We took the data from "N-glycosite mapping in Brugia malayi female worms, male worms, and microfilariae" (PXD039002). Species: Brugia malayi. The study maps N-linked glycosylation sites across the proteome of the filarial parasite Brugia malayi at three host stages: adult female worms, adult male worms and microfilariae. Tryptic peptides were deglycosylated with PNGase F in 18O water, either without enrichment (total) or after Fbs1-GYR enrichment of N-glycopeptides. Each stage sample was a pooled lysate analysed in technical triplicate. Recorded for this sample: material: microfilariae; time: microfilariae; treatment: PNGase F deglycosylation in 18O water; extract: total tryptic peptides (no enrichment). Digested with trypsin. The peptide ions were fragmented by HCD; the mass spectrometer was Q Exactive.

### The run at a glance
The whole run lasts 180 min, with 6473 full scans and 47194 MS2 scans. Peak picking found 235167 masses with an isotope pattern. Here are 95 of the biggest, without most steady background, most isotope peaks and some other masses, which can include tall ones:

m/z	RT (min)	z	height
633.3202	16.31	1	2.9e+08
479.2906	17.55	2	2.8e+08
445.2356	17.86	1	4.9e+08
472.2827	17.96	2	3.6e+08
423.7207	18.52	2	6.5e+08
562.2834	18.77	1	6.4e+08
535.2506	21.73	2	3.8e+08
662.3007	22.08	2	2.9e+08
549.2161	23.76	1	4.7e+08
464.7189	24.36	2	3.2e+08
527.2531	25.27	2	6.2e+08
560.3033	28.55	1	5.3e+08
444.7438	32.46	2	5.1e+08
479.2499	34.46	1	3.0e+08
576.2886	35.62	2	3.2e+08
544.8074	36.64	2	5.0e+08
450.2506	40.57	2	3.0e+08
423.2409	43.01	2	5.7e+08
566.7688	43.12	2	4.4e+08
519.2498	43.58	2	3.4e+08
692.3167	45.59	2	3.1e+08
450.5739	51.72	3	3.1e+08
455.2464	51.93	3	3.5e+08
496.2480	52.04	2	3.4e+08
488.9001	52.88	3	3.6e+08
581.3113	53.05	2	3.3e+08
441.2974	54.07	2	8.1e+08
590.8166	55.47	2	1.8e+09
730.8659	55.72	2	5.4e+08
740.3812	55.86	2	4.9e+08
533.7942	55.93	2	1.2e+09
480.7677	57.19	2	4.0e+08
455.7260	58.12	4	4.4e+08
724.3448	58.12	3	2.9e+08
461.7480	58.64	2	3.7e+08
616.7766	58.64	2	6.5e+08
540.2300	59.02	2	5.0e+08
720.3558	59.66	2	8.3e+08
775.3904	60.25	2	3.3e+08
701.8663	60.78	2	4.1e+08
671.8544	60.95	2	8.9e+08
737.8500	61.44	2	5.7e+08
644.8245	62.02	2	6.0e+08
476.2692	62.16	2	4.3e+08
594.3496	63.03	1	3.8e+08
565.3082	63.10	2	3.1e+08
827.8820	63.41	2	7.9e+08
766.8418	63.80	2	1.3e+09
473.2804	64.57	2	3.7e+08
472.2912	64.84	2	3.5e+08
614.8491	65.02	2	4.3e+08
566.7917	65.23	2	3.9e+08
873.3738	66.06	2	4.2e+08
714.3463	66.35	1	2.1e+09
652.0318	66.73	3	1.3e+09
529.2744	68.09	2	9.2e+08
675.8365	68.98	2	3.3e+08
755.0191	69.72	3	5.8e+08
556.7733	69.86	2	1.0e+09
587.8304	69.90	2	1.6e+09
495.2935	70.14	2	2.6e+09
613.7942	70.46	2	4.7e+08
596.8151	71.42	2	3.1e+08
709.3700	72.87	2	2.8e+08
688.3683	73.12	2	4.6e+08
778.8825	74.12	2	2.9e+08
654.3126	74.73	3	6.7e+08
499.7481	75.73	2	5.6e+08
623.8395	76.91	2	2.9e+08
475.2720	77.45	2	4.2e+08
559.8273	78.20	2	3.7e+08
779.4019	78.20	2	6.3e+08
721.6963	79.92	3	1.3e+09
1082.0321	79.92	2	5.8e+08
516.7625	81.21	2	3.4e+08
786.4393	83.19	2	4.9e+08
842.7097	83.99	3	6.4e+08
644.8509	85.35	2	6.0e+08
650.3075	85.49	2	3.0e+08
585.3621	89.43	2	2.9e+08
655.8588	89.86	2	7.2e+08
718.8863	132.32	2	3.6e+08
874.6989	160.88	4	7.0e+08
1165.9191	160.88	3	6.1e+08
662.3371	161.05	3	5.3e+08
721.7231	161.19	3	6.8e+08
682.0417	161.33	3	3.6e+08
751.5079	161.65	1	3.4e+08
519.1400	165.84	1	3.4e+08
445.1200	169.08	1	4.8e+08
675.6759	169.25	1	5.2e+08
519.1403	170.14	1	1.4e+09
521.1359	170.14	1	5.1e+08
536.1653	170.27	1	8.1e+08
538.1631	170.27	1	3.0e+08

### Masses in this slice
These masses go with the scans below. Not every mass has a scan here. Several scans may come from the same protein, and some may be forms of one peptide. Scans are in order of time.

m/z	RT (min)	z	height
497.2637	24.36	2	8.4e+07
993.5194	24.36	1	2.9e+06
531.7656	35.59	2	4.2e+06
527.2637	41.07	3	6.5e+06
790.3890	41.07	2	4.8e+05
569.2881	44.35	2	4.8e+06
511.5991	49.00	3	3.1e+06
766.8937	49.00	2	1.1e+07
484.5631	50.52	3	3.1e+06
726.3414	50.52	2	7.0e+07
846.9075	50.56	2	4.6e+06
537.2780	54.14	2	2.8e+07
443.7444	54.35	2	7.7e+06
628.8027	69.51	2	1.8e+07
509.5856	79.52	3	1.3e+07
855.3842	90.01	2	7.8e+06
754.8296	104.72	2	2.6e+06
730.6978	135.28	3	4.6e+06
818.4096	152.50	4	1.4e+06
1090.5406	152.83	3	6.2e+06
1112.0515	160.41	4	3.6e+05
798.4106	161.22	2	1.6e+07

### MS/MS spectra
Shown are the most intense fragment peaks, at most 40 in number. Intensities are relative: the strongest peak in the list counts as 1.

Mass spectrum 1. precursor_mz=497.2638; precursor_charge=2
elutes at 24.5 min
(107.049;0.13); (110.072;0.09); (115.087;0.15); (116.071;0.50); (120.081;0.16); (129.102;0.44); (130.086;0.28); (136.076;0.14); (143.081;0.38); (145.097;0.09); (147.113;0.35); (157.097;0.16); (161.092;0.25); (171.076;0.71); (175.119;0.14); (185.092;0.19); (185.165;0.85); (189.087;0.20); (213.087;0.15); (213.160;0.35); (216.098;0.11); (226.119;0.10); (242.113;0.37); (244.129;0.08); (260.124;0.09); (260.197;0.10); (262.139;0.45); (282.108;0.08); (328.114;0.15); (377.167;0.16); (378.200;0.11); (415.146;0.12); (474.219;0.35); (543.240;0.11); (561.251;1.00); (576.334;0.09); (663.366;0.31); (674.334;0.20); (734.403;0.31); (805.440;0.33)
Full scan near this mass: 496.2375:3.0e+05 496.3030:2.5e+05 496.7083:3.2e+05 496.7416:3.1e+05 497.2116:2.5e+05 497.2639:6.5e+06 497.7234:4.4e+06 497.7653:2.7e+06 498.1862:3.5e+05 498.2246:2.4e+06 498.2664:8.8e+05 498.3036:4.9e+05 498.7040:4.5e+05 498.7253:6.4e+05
Candidate peptides: {"STAASTTNLK": "confident"}
Peak identities: 129.102 (y1-H2O) | 130.086 (y1-NH3) | 147.113 (y1) | 161.092 (a2) | 171.076 (b2-H2O) | 189.087 (b2) | 226.119 (int(TAA-H2O)) | 242.113 (b3-H2O) | 244.129 (int(TAA)) | 260.124 (b3) | 260.197 (y2) | 576.334 (y5) | 663.366 (y6) | 734.403 (y7) | 805.440 (y8)

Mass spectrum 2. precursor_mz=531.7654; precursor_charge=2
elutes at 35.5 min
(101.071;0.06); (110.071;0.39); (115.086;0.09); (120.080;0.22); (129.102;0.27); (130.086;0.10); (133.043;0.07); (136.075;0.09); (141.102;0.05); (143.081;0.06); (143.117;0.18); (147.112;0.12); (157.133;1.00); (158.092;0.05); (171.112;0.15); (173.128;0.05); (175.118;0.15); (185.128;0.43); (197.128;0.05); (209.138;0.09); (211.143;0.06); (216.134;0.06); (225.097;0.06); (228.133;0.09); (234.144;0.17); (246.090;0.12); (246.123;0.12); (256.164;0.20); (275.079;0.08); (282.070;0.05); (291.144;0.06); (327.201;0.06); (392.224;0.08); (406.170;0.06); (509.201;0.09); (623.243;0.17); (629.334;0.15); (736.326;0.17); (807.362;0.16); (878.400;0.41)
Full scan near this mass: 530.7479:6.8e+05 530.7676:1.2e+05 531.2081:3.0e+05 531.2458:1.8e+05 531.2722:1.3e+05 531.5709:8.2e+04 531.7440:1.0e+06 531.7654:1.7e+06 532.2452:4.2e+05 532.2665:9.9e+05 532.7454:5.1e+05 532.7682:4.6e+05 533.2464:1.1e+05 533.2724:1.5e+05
Candidate peptides: {"AIAALNC[Carbamidomethyl]DSK": "confident"}
Peak identities: 115.086 (int(AA-CO)) | 129.102 (y1-H2O) | 130.086 (y1-NH3) | 133.043 (immonium C(cam)) | 143.081 (int(AA)) | 147.112 (y1) | 157.133 (a2) | 185.128 (b2) | 216.134 (y2-H2O) | 228.133 (int(LN)) | 234.144 (y2) | 256.164 (b3) | 275.079 (int(NC[Carbamidomethyl])) | 327.201 (b4) | 509.201 (y4) | 623.243 (y5) | 736.326 (y6) | 807.362 (y7) | 878.400 (y8)

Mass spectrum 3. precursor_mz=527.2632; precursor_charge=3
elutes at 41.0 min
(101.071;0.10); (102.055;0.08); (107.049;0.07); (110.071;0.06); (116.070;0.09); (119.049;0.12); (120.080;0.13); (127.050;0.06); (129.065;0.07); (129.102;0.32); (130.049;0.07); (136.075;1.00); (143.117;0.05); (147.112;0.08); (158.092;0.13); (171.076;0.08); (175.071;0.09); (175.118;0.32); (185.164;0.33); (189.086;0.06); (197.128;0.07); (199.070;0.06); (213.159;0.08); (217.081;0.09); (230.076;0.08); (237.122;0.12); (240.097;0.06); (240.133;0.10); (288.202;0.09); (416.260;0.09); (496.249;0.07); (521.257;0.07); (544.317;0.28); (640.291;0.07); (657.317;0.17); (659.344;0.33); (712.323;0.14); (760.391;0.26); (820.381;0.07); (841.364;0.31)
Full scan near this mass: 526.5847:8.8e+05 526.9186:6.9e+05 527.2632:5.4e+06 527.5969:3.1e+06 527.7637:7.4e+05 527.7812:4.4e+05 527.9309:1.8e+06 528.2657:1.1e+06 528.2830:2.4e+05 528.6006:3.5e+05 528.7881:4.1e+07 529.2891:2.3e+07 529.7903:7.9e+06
Candidate peptides: {"KELGDNYTDQQLR": "confident"}
Peak identities: 101.071 (immonium Q) | 102.055 (immonium E) | 136.075 (immonium Y) | 158.092 (y1-NH3) | 175.118 (y1) | 189.086 (int(TD-CO)) | 199.070 (int(TD-H2O)) | 217.081 (int(TD)) | 230.076 (int(DN)) | 240.133 (b2-H2O) | 288.202 (y2) | 416.260 (y3) | 521.257 (precursor-H2O+++) | 544.317 (y4) | 640.291 (b6-NH3) | 657.317 (b6) | 659.344 (y5) | 760.391 (y6) | 820.381 (b7)

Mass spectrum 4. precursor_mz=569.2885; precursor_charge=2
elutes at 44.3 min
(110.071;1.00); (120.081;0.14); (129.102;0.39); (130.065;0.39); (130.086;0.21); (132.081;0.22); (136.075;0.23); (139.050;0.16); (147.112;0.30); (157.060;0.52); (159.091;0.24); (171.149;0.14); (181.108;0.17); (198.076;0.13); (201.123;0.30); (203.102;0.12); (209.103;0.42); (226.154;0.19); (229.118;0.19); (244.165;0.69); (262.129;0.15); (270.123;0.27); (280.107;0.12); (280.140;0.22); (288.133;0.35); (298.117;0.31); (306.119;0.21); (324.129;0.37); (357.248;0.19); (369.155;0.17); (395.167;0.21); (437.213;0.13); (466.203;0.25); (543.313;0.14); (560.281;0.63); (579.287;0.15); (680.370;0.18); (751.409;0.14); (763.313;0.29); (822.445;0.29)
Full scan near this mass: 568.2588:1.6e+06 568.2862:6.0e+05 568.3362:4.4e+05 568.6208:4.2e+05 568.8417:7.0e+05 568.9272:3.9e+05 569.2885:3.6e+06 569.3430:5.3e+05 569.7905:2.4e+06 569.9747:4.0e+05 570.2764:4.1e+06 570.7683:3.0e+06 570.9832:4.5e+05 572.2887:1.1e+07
Candidate peptides: {"EWAAHADLPK": "confident"}
Peak identities: 110.071 (immonium H) | 129.102 (y1-H2O) | 130.086 (y1-NH3) | 147.112 (y1) | 159.091 (immonium W) | 181.108 (int(AH-CO)) | 201.123 (int(DL-CO)) | 209.103 (int(AH)) | 226.154 (y2-H2O) | 229.118 (int(DL)) | 244.165 (y2) | 280.140 (int(AAH)) | 288.133 (a2) | 298.117 (b2-H2O) | 324.129 (int(HAD)) | 357.248 (y3) | 369.155 (b3-H2O) | 395.167 (int(AHAD)) | 437.213 (int(HADL)) | 543.313 (y5) | 560.281 (precursor-H2O++) | 680.370 (y6) | 751.409 (y7) | 763.313 (b7-H2O) | 822.445 (y8)

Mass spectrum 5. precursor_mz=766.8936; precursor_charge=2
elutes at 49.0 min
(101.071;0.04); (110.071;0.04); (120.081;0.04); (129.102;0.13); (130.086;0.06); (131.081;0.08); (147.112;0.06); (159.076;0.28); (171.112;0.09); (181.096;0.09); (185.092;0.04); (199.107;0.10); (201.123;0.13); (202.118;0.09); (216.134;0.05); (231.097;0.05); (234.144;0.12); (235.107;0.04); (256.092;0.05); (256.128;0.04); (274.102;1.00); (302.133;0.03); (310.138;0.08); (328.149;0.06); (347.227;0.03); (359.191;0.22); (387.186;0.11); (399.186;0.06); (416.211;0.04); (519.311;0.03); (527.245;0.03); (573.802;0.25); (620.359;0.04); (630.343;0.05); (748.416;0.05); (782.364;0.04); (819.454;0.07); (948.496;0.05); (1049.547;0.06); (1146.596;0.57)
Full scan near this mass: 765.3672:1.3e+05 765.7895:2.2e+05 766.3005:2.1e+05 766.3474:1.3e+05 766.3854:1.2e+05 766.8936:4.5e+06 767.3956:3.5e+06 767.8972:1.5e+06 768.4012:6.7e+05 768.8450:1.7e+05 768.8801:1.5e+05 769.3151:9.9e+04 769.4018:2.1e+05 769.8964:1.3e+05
Candidate peptides: {"TGDIPTEAQTTAISK": "confident"}
Peak identities: 101.071 (immonium Q) | 129.102 (y1-H2O) | 130.086 (y1-NH3) | 131.081 (a2) | 147.112 (y1) | 159.076 (b2) | 171.112 (int(PT-CO)) | 181.096 (int(PT-H2O)) | 199.107 (int(PT)) | 201.123 (int(IS)) | 216.134 (y2-H2O) | 231.097 (int(TE)) | 234.144 (y2) | 256.092 (b3-H2O) | 274.102 (b3) | 302.133 (int(TEA)) | 310.138 (int(PTE-H2O)) | 328.149 (int(PTE)) | 347.227 (y3) | 359.191 (a4) | 387.186 (b4) | 399.186 (int(PTEA)) | 519.311 (y5) | 527.245 (int(PTEAQ)) | 573.802 (y11++) | 620.359 (y6) | 630.343 (y12++) | 748.416 (y7) | 819.454 (y8) | 948.496 (y9) | 1049.547 (y10) | 1146.596 (y11)

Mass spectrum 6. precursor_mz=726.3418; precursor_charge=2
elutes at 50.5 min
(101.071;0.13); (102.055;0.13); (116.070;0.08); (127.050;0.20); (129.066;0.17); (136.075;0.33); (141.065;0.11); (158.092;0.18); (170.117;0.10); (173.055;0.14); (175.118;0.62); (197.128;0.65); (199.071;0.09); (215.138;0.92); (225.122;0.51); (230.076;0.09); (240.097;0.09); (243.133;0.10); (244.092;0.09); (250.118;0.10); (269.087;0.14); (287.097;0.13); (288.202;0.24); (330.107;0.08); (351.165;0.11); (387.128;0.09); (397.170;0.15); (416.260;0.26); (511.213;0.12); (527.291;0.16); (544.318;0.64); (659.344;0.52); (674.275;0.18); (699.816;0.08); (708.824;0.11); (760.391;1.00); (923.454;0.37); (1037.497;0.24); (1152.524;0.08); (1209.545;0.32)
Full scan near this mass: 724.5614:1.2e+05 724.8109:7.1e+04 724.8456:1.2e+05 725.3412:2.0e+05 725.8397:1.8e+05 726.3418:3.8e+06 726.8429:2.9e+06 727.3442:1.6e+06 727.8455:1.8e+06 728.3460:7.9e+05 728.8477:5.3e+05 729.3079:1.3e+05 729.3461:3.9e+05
Against scan 3, this peptide measures about 128.10 Da lighter. Shared peaks include that scan's y1, y2, y3, y4, y5 and y6.
Candidate peptides: {"ELGDNYTDQQLR": "confident"}
Peak identities: 101.071 (immonium Q) | 102.055 (a1) | 136.075 (immonium Y) | 158.092 (y1-NH3) | 173.055 (int(GD)) | 175.118 (y1) | 215.138 (a2) | 225.122 (b2-H2O) | 230.076 (int(DN)) | 243.133 (b2) | 244.092 (int(DQ)) | 287.097 (int(GDN)) | 288.202 (y2) | 397.170 (b4-H2O) | 416.260 (y3) | 511.213 (b5-H2O) | 527.291 (y4-NH3) | 544.318 (y4) | 659.344 (y5) | 674.275 (b6-H2O) | 760.391 (y6) | 923.454 (y7) | 1037.497 (y8) | 1152.524 (y9) | 1209.545 (y10)

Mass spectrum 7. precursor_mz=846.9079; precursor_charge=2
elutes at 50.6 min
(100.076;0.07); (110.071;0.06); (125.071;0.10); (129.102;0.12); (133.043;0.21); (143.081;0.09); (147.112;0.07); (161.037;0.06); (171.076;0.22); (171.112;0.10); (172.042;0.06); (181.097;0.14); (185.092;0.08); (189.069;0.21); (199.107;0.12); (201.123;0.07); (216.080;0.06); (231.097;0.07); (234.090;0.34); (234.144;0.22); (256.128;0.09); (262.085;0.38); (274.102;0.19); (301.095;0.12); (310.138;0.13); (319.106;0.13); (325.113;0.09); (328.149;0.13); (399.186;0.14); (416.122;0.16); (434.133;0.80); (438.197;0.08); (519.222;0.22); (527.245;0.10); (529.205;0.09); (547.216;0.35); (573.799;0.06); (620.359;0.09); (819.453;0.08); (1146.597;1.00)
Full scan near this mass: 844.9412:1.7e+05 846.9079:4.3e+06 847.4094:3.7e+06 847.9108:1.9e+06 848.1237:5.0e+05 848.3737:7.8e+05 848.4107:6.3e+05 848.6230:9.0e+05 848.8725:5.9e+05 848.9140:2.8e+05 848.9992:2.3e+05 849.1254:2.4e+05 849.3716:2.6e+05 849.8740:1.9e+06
Compared with scan 5, the neutral mass is about 160.03 Da heavier. The peaks in common include scan 5's y1, y2, y6, y8, y11 and y11++. Shifted by that mass: that scan's b2 to 319.106 (b3 here), b3 to 434.133 (b4 here), b4 to 547.216 (b5 here).
Candidate peptides: {"C[Carbamidomethyl]TGDIPTEAQTTAISK": "confident"}
Peak identities: 129.102 (y1-H2O) | 133.043 (a1) | 147.112 (y1) | 171.112 (int(PT-CO)) | 181.097 (int(PT-H2O)) | 199.107 (int(PT)) | 201.123 (int(IS)) | 231.097 (int(TE)) | 234.090 (a2) | 234.144 (y2) | 262.085 (b2) | 274.102 (int(TGD)) | 301.095 (b3-H2O) | 310.138 (int(PTE-H2O)) | 319.106 (b3) | 328.149 (int(PTE)) | 399.186 (int(PTEA)) | 416.122 (b4-H2O) | 434.133 (b4) | 519.222 (a5) | 527.245 (int(PTEAQ)) | 529.205 (b5-H2O) | 547.216 (b5) | 573.799 (y11++) | 620.359 (y6) | 819.453 (y8) | 1146.597 (y11)

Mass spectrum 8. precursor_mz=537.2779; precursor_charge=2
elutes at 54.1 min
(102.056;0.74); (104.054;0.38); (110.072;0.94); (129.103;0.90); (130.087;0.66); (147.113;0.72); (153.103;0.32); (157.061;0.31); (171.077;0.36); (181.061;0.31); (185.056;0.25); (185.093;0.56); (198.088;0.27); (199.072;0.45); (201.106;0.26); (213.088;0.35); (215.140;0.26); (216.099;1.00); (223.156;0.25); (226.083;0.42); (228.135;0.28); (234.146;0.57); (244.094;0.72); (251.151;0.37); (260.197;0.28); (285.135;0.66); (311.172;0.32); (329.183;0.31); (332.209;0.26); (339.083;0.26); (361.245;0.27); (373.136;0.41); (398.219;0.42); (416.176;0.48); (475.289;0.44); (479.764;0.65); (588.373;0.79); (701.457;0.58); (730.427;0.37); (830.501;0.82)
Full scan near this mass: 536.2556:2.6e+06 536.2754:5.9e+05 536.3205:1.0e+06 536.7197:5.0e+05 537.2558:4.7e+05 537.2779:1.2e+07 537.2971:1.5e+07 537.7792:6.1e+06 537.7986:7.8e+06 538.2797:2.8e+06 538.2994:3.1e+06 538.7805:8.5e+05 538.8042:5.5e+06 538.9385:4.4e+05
Candidate peptides: {"DPMFHLVSK": "confident"}
Peak identities: 104.054 (immonium M) | 110.072 (immonium H) | 129.103 (y1-H2O) | 130.087 (y1-NH3) | 147.113 (y1) | 185.093 (a2) | 213.088 (b2) | 215.140 (y4-NH3++) | 234.146 (y2) | 398.219 (int(FHL)) | 416.176 (int(MFH)) | 479.764 (y8++) | 730.427 (y6)

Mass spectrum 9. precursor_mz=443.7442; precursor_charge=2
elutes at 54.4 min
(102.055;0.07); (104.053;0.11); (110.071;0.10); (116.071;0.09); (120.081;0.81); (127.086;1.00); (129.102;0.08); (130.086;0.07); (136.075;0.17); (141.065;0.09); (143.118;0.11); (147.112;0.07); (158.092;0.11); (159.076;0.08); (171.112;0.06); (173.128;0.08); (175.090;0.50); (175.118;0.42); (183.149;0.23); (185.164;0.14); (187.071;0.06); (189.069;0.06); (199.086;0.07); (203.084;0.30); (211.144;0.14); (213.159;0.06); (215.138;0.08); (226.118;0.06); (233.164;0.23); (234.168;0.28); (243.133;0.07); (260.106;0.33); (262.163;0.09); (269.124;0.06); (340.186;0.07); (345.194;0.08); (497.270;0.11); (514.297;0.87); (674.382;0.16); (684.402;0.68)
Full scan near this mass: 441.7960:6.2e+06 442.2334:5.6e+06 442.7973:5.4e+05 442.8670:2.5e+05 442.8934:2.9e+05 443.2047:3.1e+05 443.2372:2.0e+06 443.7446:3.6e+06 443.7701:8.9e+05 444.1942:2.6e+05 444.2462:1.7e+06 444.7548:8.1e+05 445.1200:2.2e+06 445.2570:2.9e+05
Candidate peptides: {"AMGLPLER": "probable"}
Peak identities: 102.055 (immonium E) | 104.053 (immonium M) | 143.118 (int(GL-CO)) | 158.092 (y1-NH3) | 171.112 (int(GL)) | 175.090 (a2) | 175.118 (y1) | 183.149 (int(LP-CO)) | 189.069 (int(MG)) | 203.084 (b2) | 211.144 (int(LP)) | 215.138 (int(LE-CO)) | 243.133 (int(LE)) | 260.106 (b3) | 340.186 (int(PLE)) | 497.270 (y4-NH3) | 514.297 (y4) | 684.402 (y6)

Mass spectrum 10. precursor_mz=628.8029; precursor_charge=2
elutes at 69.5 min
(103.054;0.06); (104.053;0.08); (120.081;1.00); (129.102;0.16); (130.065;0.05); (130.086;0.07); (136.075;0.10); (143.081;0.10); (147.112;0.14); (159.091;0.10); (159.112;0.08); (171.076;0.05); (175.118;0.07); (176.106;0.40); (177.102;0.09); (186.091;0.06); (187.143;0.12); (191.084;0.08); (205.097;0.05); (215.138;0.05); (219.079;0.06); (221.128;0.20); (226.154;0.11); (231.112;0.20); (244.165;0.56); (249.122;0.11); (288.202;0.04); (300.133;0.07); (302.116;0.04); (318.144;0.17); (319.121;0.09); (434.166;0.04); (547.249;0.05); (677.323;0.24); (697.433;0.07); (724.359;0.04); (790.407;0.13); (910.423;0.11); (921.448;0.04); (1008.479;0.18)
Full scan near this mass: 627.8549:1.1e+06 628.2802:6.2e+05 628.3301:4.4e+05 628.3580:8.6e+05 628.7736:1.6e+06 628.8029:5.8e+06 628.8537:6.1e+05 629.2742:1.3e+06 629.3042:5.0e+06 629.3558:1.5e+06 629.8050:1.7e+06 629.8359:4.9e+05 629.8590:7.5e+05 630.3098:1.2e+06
Candidate peptides: {"FTSMLGFNDPK": "confident"}
Peak identities: 104.053 (immonium M) | 120.081 (immonium F) | 129.102 (y1-H2O) | 130.086 (y1-NH3) | 147.112 (y1) | 177.102 (int(GF-CO)) | 191.084 (int(SM-CO)) | 205.097 (int(GF)) | 219.079 (int(SM)) | 221.128 (a2) | 226.154 (y2-H2O) | 231.112 (b2-H2O) | 244.165 (y2) | 249.122 (b2) | 318.144 (b3-H2O) | 434.166 (int(GFND)) | 677.323 (y6) | 790.407 (y7) | 921.448 (y8) | 1008.479 (y9)

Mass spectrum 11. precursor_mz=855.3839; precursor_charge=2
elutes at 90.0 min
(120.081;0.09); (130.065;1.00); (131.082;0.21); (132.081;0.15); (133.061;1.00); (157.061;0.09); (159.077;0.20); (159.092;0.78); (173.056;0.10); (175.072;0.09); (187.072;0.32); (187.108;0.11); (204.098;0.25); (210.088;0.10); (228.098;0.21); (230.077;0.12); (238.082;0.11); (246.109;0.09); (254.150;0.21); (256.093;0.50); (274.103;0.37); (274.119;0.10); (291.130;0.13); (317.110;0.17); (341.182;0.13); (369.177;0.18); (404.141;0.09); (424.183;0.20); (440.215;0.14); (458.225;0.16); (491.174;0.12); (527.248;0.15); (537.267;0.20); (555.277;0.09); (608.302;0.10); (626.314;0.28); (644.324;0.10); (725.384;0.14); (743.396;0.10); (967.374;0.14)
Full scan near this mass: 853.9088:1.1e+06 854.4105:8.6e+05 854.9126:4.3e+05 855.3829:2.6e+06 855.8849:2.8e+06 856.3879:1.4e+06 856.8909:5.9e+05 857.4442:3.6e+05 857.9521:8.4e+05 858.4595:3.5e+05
Candidate peptides: {"DGTLASVVSSSNDWSAN": "confident"}
Peak identities: 131.082 (int(GT-CO)) | 133.061 (y1) | 157.061 (int(SS-H2O)) | 159.077 (int(GT)) | 159.092 (immonium W) | 173.056 (b2) | 175.072 (int(SS)) | 187.072 (y2-NH3) | 187.108 (int(SV)) | 204.098 (y2) | 230.077 (int(ND)) | 246.109 (a3) | 256.093 (b3-H2O) | 274.103 (b3) | 274.119 (int(WS)) | 291.130 (y3) | 317.110 (int(SND)) | 369.177 (b4-H2O) | 404.141 (int(SSND)) | 440.215 (b5-H2O) | 458.225 (b5) | 527.248 (b6-H2O) | 626.314 (b7-H2O) | 644.324 (b7) | 725.384 (b8-H2O) | 743.396 (b8) | 967.374 (y9)

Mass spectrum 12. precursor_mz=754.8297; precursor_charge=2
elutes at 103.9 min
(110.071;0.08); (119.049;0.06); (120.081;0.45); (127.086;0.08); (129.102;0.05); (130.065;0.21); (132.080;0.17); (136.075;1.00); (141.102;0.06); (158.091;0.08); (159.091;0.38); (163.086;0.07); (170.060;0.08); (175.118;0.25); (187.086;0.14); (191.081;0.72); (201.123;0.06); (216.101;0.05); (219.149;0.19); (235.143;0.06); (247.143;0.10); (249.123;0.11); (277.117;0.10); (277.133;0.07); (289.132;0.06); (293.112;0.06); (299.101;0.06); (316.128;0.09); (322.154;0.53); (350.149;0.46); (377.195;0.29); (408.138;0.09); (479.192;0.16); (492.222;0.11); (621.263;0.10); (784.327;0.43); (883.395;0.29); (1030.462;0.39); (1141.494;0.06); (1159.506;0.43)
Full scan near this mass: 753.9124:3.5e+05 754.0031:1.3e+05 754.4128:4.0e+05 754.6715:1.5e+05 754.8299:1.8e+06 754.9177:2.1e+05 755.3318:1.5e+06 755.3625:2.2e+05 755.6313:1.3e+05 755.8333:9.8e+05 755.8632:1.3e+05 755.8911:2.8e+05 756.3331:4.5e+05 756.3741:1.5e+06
Candidate peptides: {"YWEFVYEDAMR": "confident"}
Peak identities: 120.081 (immonium F) | 136.075 (immonium Y) | 158.091 (y1-NH3) | 159.091 (immonium W) | 175.118 (y1) | 219.149 (int(FV-CO)) | 247.143 (int(FV)) | 249.123 (int(EF-CO)) | 277.117 (int(EF)) | 289.132 (y2-NH3) | 293.112 (int(YE)) | 316.128 (int(WE)) | 322.154 (a2) | 350.149 (b2) | 377.195 (y3) | 408.138 (int(YED)) | 479.192 (b3) | 492.222 (y4) | 621.263 (y5) | 784.327 (y6) | 883.395 (y7) | 1030.462 (y8) | 1141.494 (y9-H2O) | 1159.506 (y9)

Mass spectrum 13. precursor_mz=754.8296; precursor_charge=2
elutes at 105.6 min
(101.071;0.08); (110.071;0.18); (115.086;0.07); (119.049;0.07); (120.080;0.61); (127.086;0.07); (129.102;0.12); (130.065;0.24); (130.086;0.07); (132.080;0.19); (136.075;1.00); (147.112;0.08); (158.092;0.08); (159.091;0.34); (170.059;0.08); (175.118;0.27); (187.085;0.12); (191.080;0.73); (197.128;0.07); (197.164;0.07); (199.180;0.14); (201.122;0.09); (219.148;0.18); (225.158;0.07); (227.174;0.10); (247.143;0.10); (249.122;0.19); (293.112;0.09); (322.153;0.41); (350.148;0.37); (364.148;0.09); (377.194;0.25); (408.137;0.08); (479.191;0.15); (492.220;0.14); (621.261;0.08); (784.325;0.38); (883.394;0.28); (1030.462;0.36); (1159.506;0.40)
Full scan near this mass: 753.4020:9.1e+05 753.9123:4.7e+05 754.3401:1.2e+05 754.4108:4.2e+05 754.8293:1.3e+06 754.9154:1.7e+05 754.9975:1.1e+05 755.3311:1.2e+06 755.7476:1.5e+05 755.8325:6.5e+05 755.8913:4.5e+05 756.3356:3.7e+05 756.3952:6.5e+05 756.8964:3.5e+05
The same precursor as scan 12, but 2 min later. Shared peaks include scan 12's y1, y3, y4, y5, y6, y7, y8 and y9.
Candidate peptides: {"YWEFVYEDAMR": "confident"}
Peak identities: 120.080 (immonium F) | 136.075 (immonium Y) | 158.092 (y1-NH3) | 159.091 (immonium W) | 175.118 (y1) | 219.148 (int(FV-CO)) | 247.143 (int(FV)) | 293.112 (int(YE)) | 322.153 (a2) | 350.148 (b2) | 377.194 (y3) | 408.137 (int(YED)) | 479.191 (b3) | 492.220 (y4) | 621.261 (y5) | 784.325 (y6) | 883.394 (y7) | 1030.462 (y8) | 1159.506 (y9)

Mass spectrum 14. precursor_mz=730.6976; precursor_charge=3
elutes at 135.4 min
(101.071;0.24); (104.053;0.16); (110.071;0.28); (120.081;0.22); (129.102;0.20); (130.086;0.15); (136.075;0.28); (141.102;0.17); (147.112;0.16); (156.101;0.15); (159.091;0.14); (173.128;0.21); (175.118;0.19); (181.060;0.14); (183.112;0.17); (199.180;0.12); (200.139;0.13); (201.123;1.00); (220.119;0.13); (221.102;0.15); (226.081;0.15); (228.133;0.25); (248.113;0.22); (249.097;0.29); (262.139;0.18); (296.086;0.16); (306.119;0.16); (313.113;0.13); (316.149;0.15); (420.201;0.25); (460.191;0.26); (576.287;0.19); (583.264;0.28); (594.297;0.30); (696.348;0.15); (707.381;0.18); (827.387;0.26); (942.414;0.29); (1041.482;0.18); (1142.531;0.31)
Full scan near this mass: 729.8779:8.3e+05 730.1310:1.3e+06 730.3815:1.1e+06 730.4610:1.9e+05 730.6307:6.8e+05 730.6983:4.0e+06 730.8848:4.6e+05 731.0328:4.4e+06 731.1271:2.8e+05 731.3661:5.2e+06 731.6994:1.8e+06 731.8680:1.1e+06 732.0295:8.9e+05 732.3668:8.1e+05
Candidate peptides: {"QHGATVIQNVTVDMLYGGMR": "confident"}
Peak identities: 101.071 (a1) | 104.053 (immonium M) | 110.071 (immonium H) | 136.075 (immonium Y) | 173.128 (int(TV-CO)) | 175.118 (y1) | 183.112 (int(TV-H2O)) | 201.123 (int(TV)) | 248.113 (b2-H2O) | 249.097 (b2-NH3) | 306.119 (b3-NH3) | 316.149 (int(TVD)) | 420.201 (y4) | 576.287 (b6-H2O) | 583.264 (y5) | 594.297 (b6) | 696.348 (y6) | 707.381 (b7) | 827.387 (y7) | 942.414 (y8) | 1041.482 (y9) | 1142.531 (y10)

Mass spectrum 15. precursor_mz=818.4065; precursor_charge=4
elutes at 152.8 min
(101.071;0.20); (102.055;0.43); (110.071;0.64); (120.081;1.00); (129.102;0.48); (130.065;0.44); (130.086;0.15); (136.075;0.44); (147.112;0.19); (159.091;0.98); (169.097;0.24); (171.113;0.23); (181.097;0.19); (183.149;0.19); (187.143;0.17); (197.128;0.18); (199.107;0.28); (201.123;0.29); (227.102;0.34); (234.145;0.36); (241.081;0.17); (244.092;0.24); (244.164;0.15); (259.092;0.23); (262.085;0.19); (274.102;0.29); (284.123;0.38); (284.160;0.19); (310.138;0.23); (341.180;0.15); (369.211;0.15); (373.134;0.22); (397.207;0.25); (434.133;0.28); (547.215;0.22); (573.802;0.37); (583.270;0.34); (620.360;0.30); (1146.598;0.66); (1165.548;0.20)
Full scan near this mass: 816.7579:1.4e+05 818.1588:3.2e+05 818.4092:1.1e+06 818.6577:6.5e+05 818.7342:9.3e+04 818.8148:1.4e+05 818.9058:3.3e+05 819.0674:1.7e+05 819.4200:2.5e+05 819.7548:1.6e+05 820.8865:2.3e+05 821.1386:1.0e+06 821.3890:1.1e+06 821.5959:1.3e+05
Candidate peptides: {"GGEEPLPEGIWWLLC[Carbamidomethyl]TGDIPTEAQTTAISK picked at isotope +1": "probable"}
Peak identities: 101.071 (immonium Q) | 102.055 (immonium E) | 129.102 (y1-H2O) | 130.086 (y1-NH3) | 147.112 (y1) | 159.091 (immonium W) | 201.123 (y4-NH3++) | 234.145 (y2) | 244.092 (b3) | 274.102 (int(TGD)) | 284.123 (int(PEG)) | 373.134 (b4) | 397.207 (int(LPEG)) | 434.133 (int(C[Carbamidomethyl]TGD)) | 573.802 (y11++) | 583.270 (b6) | 620.360 (y6) | 1146.598 (y11) | 1165.548 (b11)

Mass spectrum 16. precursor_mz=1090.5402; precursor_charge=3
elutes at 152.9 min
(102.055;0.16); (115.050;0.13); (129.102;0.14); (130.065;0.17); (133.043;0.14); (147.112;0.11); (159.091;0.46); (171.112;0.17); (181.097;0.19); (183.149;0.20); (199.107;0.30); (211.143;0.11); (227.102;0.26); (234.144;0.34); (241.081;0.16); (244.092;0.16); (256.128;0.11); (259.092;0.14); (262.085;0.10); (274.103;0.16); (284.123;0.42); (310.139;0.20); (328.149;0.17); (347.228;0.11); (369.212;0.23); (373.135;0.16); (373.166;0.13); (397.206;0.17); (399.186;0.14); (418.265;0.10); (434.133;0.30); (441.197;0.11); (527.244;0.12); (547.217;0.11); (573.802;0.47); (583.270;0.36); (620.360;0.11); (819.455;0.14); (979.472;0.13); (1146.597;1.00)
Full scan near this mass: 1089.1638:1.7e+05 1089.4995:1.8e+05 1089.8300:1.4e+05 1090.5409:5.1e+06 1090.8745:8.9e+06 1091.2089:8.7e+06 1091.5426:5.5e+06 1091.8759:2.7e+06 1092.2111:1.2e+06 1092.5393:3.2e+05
Relative to scan 7, this peptide measures about 1576.80 Da heavier. Recurring here: that scan's y1, y2, y6, y8, y11 and y11++.
Candidate peptides: {"GGEEPLPEGIWWLLC[Carbamidomethyl]TGDIPTEAQTTAISK": "probable"}
Peak identities: 102.055 (immonium E) | 115.050 (b2) | 129.102 (y1-H2O) | 133.043 (immonium C(cam)) | 147.112 (y1) | 159.091 (immonium W) | 171.112 (int(GI)) | 181.097 (int(PT-H2O)) | 183.149 (int(PL-CO)) | 199.107 (int(PT)) | 211.143 (int(PL)) | 227.102 (int(EP)) | 234.144 (y2) | 241.081 (int(EE-H2O)) | 244.092 (b3) | 259.092 (int(EE)) | 262.085 (int(C[Carbamidomethyl]T)) | 274.103 (int(TGD)) | 284.123 (int(PEG)) | 310.139 (int(PTE-H2O)) | 328.149 (int(PTE)) | 347.228 (y3) | 373.135 (b4) | 373.166 (int(WW)) | 397.206 (int(LPEG)) | 399.186 (int(PTEA)) | 418.265 (y4) | 434.133 (int(C[Carbamidomethyl]TGD)) | 527.244 (int(PTEAQ)) | 573.802 (y11++) | 583.270 (b6) | 620.360 (y6) | 819.455 (y8) | 979.472 (b10) | 1146.597 (y11)

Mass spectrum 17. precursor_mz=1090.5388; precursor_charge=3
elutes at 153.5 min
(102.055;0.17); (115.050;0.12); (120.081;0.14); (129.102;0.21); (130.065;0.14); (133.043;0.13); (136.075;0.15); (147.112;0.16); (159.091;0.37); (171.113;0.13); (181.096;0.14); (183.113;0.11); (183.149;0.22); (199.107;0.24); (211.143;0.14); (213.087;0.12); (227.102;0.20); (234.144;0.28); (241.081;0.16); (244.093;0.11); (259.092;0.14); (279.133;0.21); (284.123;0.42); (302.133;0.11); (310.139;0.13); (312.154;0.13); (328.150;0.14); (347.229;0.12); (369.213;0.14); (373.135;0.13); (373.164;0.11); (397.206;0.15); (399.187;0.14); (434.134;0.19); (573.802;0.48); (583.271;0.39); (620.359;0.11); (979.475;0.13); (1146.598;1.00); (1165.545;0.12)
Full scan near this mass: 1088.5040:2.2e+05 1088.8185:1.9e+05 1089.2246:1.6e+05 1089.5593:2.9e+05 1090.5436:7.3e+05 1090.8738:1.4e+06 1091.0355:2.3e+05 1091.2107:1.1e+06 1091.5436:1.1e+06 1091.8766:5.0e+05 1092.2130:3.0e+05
The same precursor as scan 16. Recurring here: scan 16's b6, b10, y1, y2, y3, y6, y11 and y11++.
Candidate peptides: {"GGEEPLPEGIWWLLC[Carbamidomethyl]TGDIPTEAQTTAISK": "probable"}
Peak identities: 102.055 (immonium E) | 115.050 (b2) | 129.102 (y1-H2O) | 133.043 (immonium C(cam)) | 147.112 (y1) | 159.091 (immonium W) | 171.113 (int(GI)) | 181.096 (int(PT-H2O)) | 183.149 (int(PL-CO)) | 199.107 (int(PT)) | 211.143 (int(PL)) | 227.102 (int(EP)) | 234.144 (y2) | 241.081 (int(EE-H2O)) | 244.093 (b3) | 259.092 (int(EE)) | 284.123 (int(PEG)) | 302.133 (int(TEA)) | 310.139 (int(PTE-H2O)) | 328.150 (int(PTE)) | 347.229 (y3) | 373.135 (b4) | 373.164 (int(WW)) | 397.206 (int(LPEG)) | 399.187 (int(PTEA)) | 434.134 (int(C[Carbamidomethyl]TGD)) | 573.802 (y11++) | 583.271 (b6) | 620.359 (y6) | 979.475 (b10) | 1146.598 (y11) | 1165.545 (b11)

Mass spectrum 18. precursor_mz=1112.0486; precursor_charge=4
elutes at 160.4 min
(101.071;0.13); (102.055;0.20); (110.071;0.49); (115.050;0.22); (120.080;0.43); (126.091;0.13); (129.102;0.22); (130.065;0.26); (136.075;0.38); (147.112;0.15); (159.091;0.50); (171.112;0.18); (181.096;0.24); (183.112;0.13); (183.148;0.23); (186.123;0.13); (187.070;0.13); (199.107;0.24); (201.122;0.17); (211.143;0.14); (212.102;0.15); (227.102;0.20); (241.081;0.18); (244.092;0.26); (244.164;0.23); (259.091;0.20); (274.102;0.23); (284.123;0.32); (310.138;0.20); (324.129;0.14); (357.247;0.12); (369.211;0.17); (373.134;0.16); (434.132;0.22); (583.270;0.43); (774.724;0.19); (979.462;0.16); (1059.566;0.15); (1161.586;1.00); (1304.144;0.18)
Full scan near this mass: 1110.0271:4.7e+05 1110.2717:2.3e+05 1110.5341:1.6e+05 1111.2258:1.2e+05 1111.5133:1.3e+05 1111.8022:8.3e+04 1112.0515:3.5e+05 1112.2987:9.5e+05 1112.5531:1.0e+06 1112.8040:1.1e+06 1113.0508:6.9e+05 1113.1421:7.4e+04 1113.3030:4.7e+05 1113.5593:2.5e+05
Candidate peptides: {"GGEEPLPEGIWWLLC[Carbamidomethyl]TGDIPTEAQTTAISKEWAAH[Carbamidomethyl]ADLPK": "unlikely", "GGEEPLPEGIWWLLC[Carbamidomethyl]TGDIPTEAQTTAISK[Carbamidomethyl]EWAAHADLPK": "unlikely"}
Localization is not certain.
Peak identities (top candidate): 101.071 (immonium Q) | 102.055 (immonium E) | 110.071 (immonium H) | 115.050 (b2) | 129.102 (y1-H2O) | 147.112 (y1) | 159.091 (immonium W) | 171.112 (int(GI)) | 181.096 (int(PT-H2O)) | 183.112 (int(IS-H2O)) | 183.148 (int(PL-CO)) | 187.070 (int(GE)) | 199.107 (int(PT)) | 201.122 (int(IS)) | 211.143 (int(PL)) | 227.102 (int(EP)) | 241.081 (int(EE-H2O)) | 244.092 (b3) | 244.164 (y2) | 259.091 (int(EE)) | 274.102 (int(TGD)) | 284.123 (int(PEG)) | 357.247 (y3) | 373.134 (b4) | 434.132 (int(C[Carbamidomethyl]TGD)) | 583.270 (b6) | 774.724 (y21+++) | 979.462 (b10) | 1161.586 (y21++) | 1304.144 (y24++)

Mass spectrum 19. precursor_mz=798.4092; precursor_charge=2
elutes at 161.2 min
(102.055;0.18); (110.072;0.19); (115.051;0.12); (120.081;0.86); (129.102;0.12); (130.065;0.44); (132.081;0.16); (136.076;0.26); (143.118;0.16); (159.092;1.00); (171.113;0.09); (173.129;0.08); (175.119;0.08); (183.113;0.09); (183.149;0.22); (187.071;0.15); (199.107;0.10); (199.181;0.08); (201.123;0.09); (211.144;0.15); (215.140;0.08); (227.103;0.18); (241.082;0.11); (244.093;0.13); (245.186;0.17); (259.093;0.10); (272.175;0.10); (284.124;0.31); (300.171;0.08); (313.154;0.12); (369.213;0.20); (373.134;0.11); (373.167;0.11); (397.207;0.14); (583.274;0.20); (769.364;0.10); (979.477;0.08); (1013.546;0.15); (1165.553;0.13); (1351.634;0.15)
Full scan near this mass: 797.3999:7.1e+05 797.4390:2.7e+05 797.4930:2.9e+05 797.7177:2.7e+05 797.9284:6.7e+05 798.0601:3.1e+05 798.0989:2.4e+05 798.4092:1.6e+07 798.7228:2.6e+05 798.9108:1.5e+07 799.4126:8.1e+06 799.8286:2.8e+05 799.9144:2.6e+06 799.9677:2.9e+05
Compared with scan 17, this peptide measures about 1673.79 Da lighter. Recurring here: scan 17's b2, b3, b4, b6, b10 and b11.
Candidate peptides: {"GGEEPLPEGIWWLL": "confident"}
Peak identities: 102.055 (immonium E) | 115.051 (b2) | 159.092 (immonium W) | 244.093 (b3) | 245.186 (y2) | 284.124 (int(PEG)) | 373.134 (b4) | 397.207 (int(LPEG)) | 583.274 (b6) | 769.364 (int(PEGIWW)) | 979.477 (b10) | 1013.546 (y8) | 1165.553 (b11) | 1351.634 (b12)

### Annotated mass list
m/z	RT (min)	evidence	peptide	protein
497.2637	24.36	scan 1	STAASTTNLK	bma-cts-1
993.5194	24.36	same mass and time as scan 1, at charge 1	STAASTTNLK	bma-cts-1
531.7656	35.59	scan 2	AIAALNC[Carbamidomethyl]DSK	bma-cts-1
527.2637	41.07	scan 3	KELGDNYTDQQLR	bma-cts-1
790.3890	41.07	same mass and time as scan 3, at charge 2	KELGDNYTDQQLR	bma-cts-1
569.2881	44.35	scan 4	EWAAHADLPK	bma-cts-1
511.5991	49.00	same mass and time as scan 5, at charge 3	TGDIPTEAQTTAISK	bma-cts-1
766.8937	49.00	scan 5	TGDIPTEAQTTAISK	bma-cts-1
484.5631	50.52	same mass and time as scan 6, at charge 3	ELGDNYTDQQLR	bma-cts-1
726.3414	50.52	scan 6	ELGDNYTDQQLR	bma-cts-1
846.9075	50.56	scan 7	C[Carbamidomethyl]TGDIPTEAQTTAISK	bma-cts-1
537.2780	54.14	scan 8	DPMFHLVSK	bma-cts-1
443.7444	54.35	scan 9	AMGLPLER	bma-cts-1
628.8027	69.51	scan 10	FTSMLGFNDPK	bma-cts-1
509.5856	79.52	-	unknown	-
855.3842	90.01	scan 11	DGTLASVVSSSNDWSAN	bma-cts-1
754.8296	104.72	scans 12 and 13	YWEFVYEDAMR	bma-cts-1
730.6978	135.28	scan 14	QHGATVIQNVTVDMLYGGMR	bma-cts-1
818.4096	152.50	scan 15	GGEEPLPEGIWWLLC[Carbamidomethyl]TGDIPTEAQTTAISK picked at isotope +1	bma-cts-1
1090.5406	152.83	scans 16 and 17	GGEEPLPEGIWWLLC[Carbamidomethyl]TGDIPTEAQTTAISK	bma-cts-1
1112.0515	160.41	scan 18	GGEEPLPEGIWWLLC[Carbamidomethyl]TGDIPTEAQTTAISKEWAAH[Carbamidomethyl]ADLPK (only a guess)	bma-cts-1, if the peptide is right
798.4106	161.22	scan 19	GGEEPLPEGIWWLL	bma-cts-1

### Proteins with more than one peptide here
- Scans 1, 2, 3, 4, 5, 6, 7, 8, 9, 10, 11, 12, 13, 14, 15, 16, 17 and 19: 15 peptides of Citrate synthase (bma-cts-1, A0A0H5S3C9). These scans cover residues 79-88, 108-127, 164-203, 225-234, 248-258, 277-304, 371-383, 425-433 and 495-502 of its 518 residues. Scan 18 may belong here too.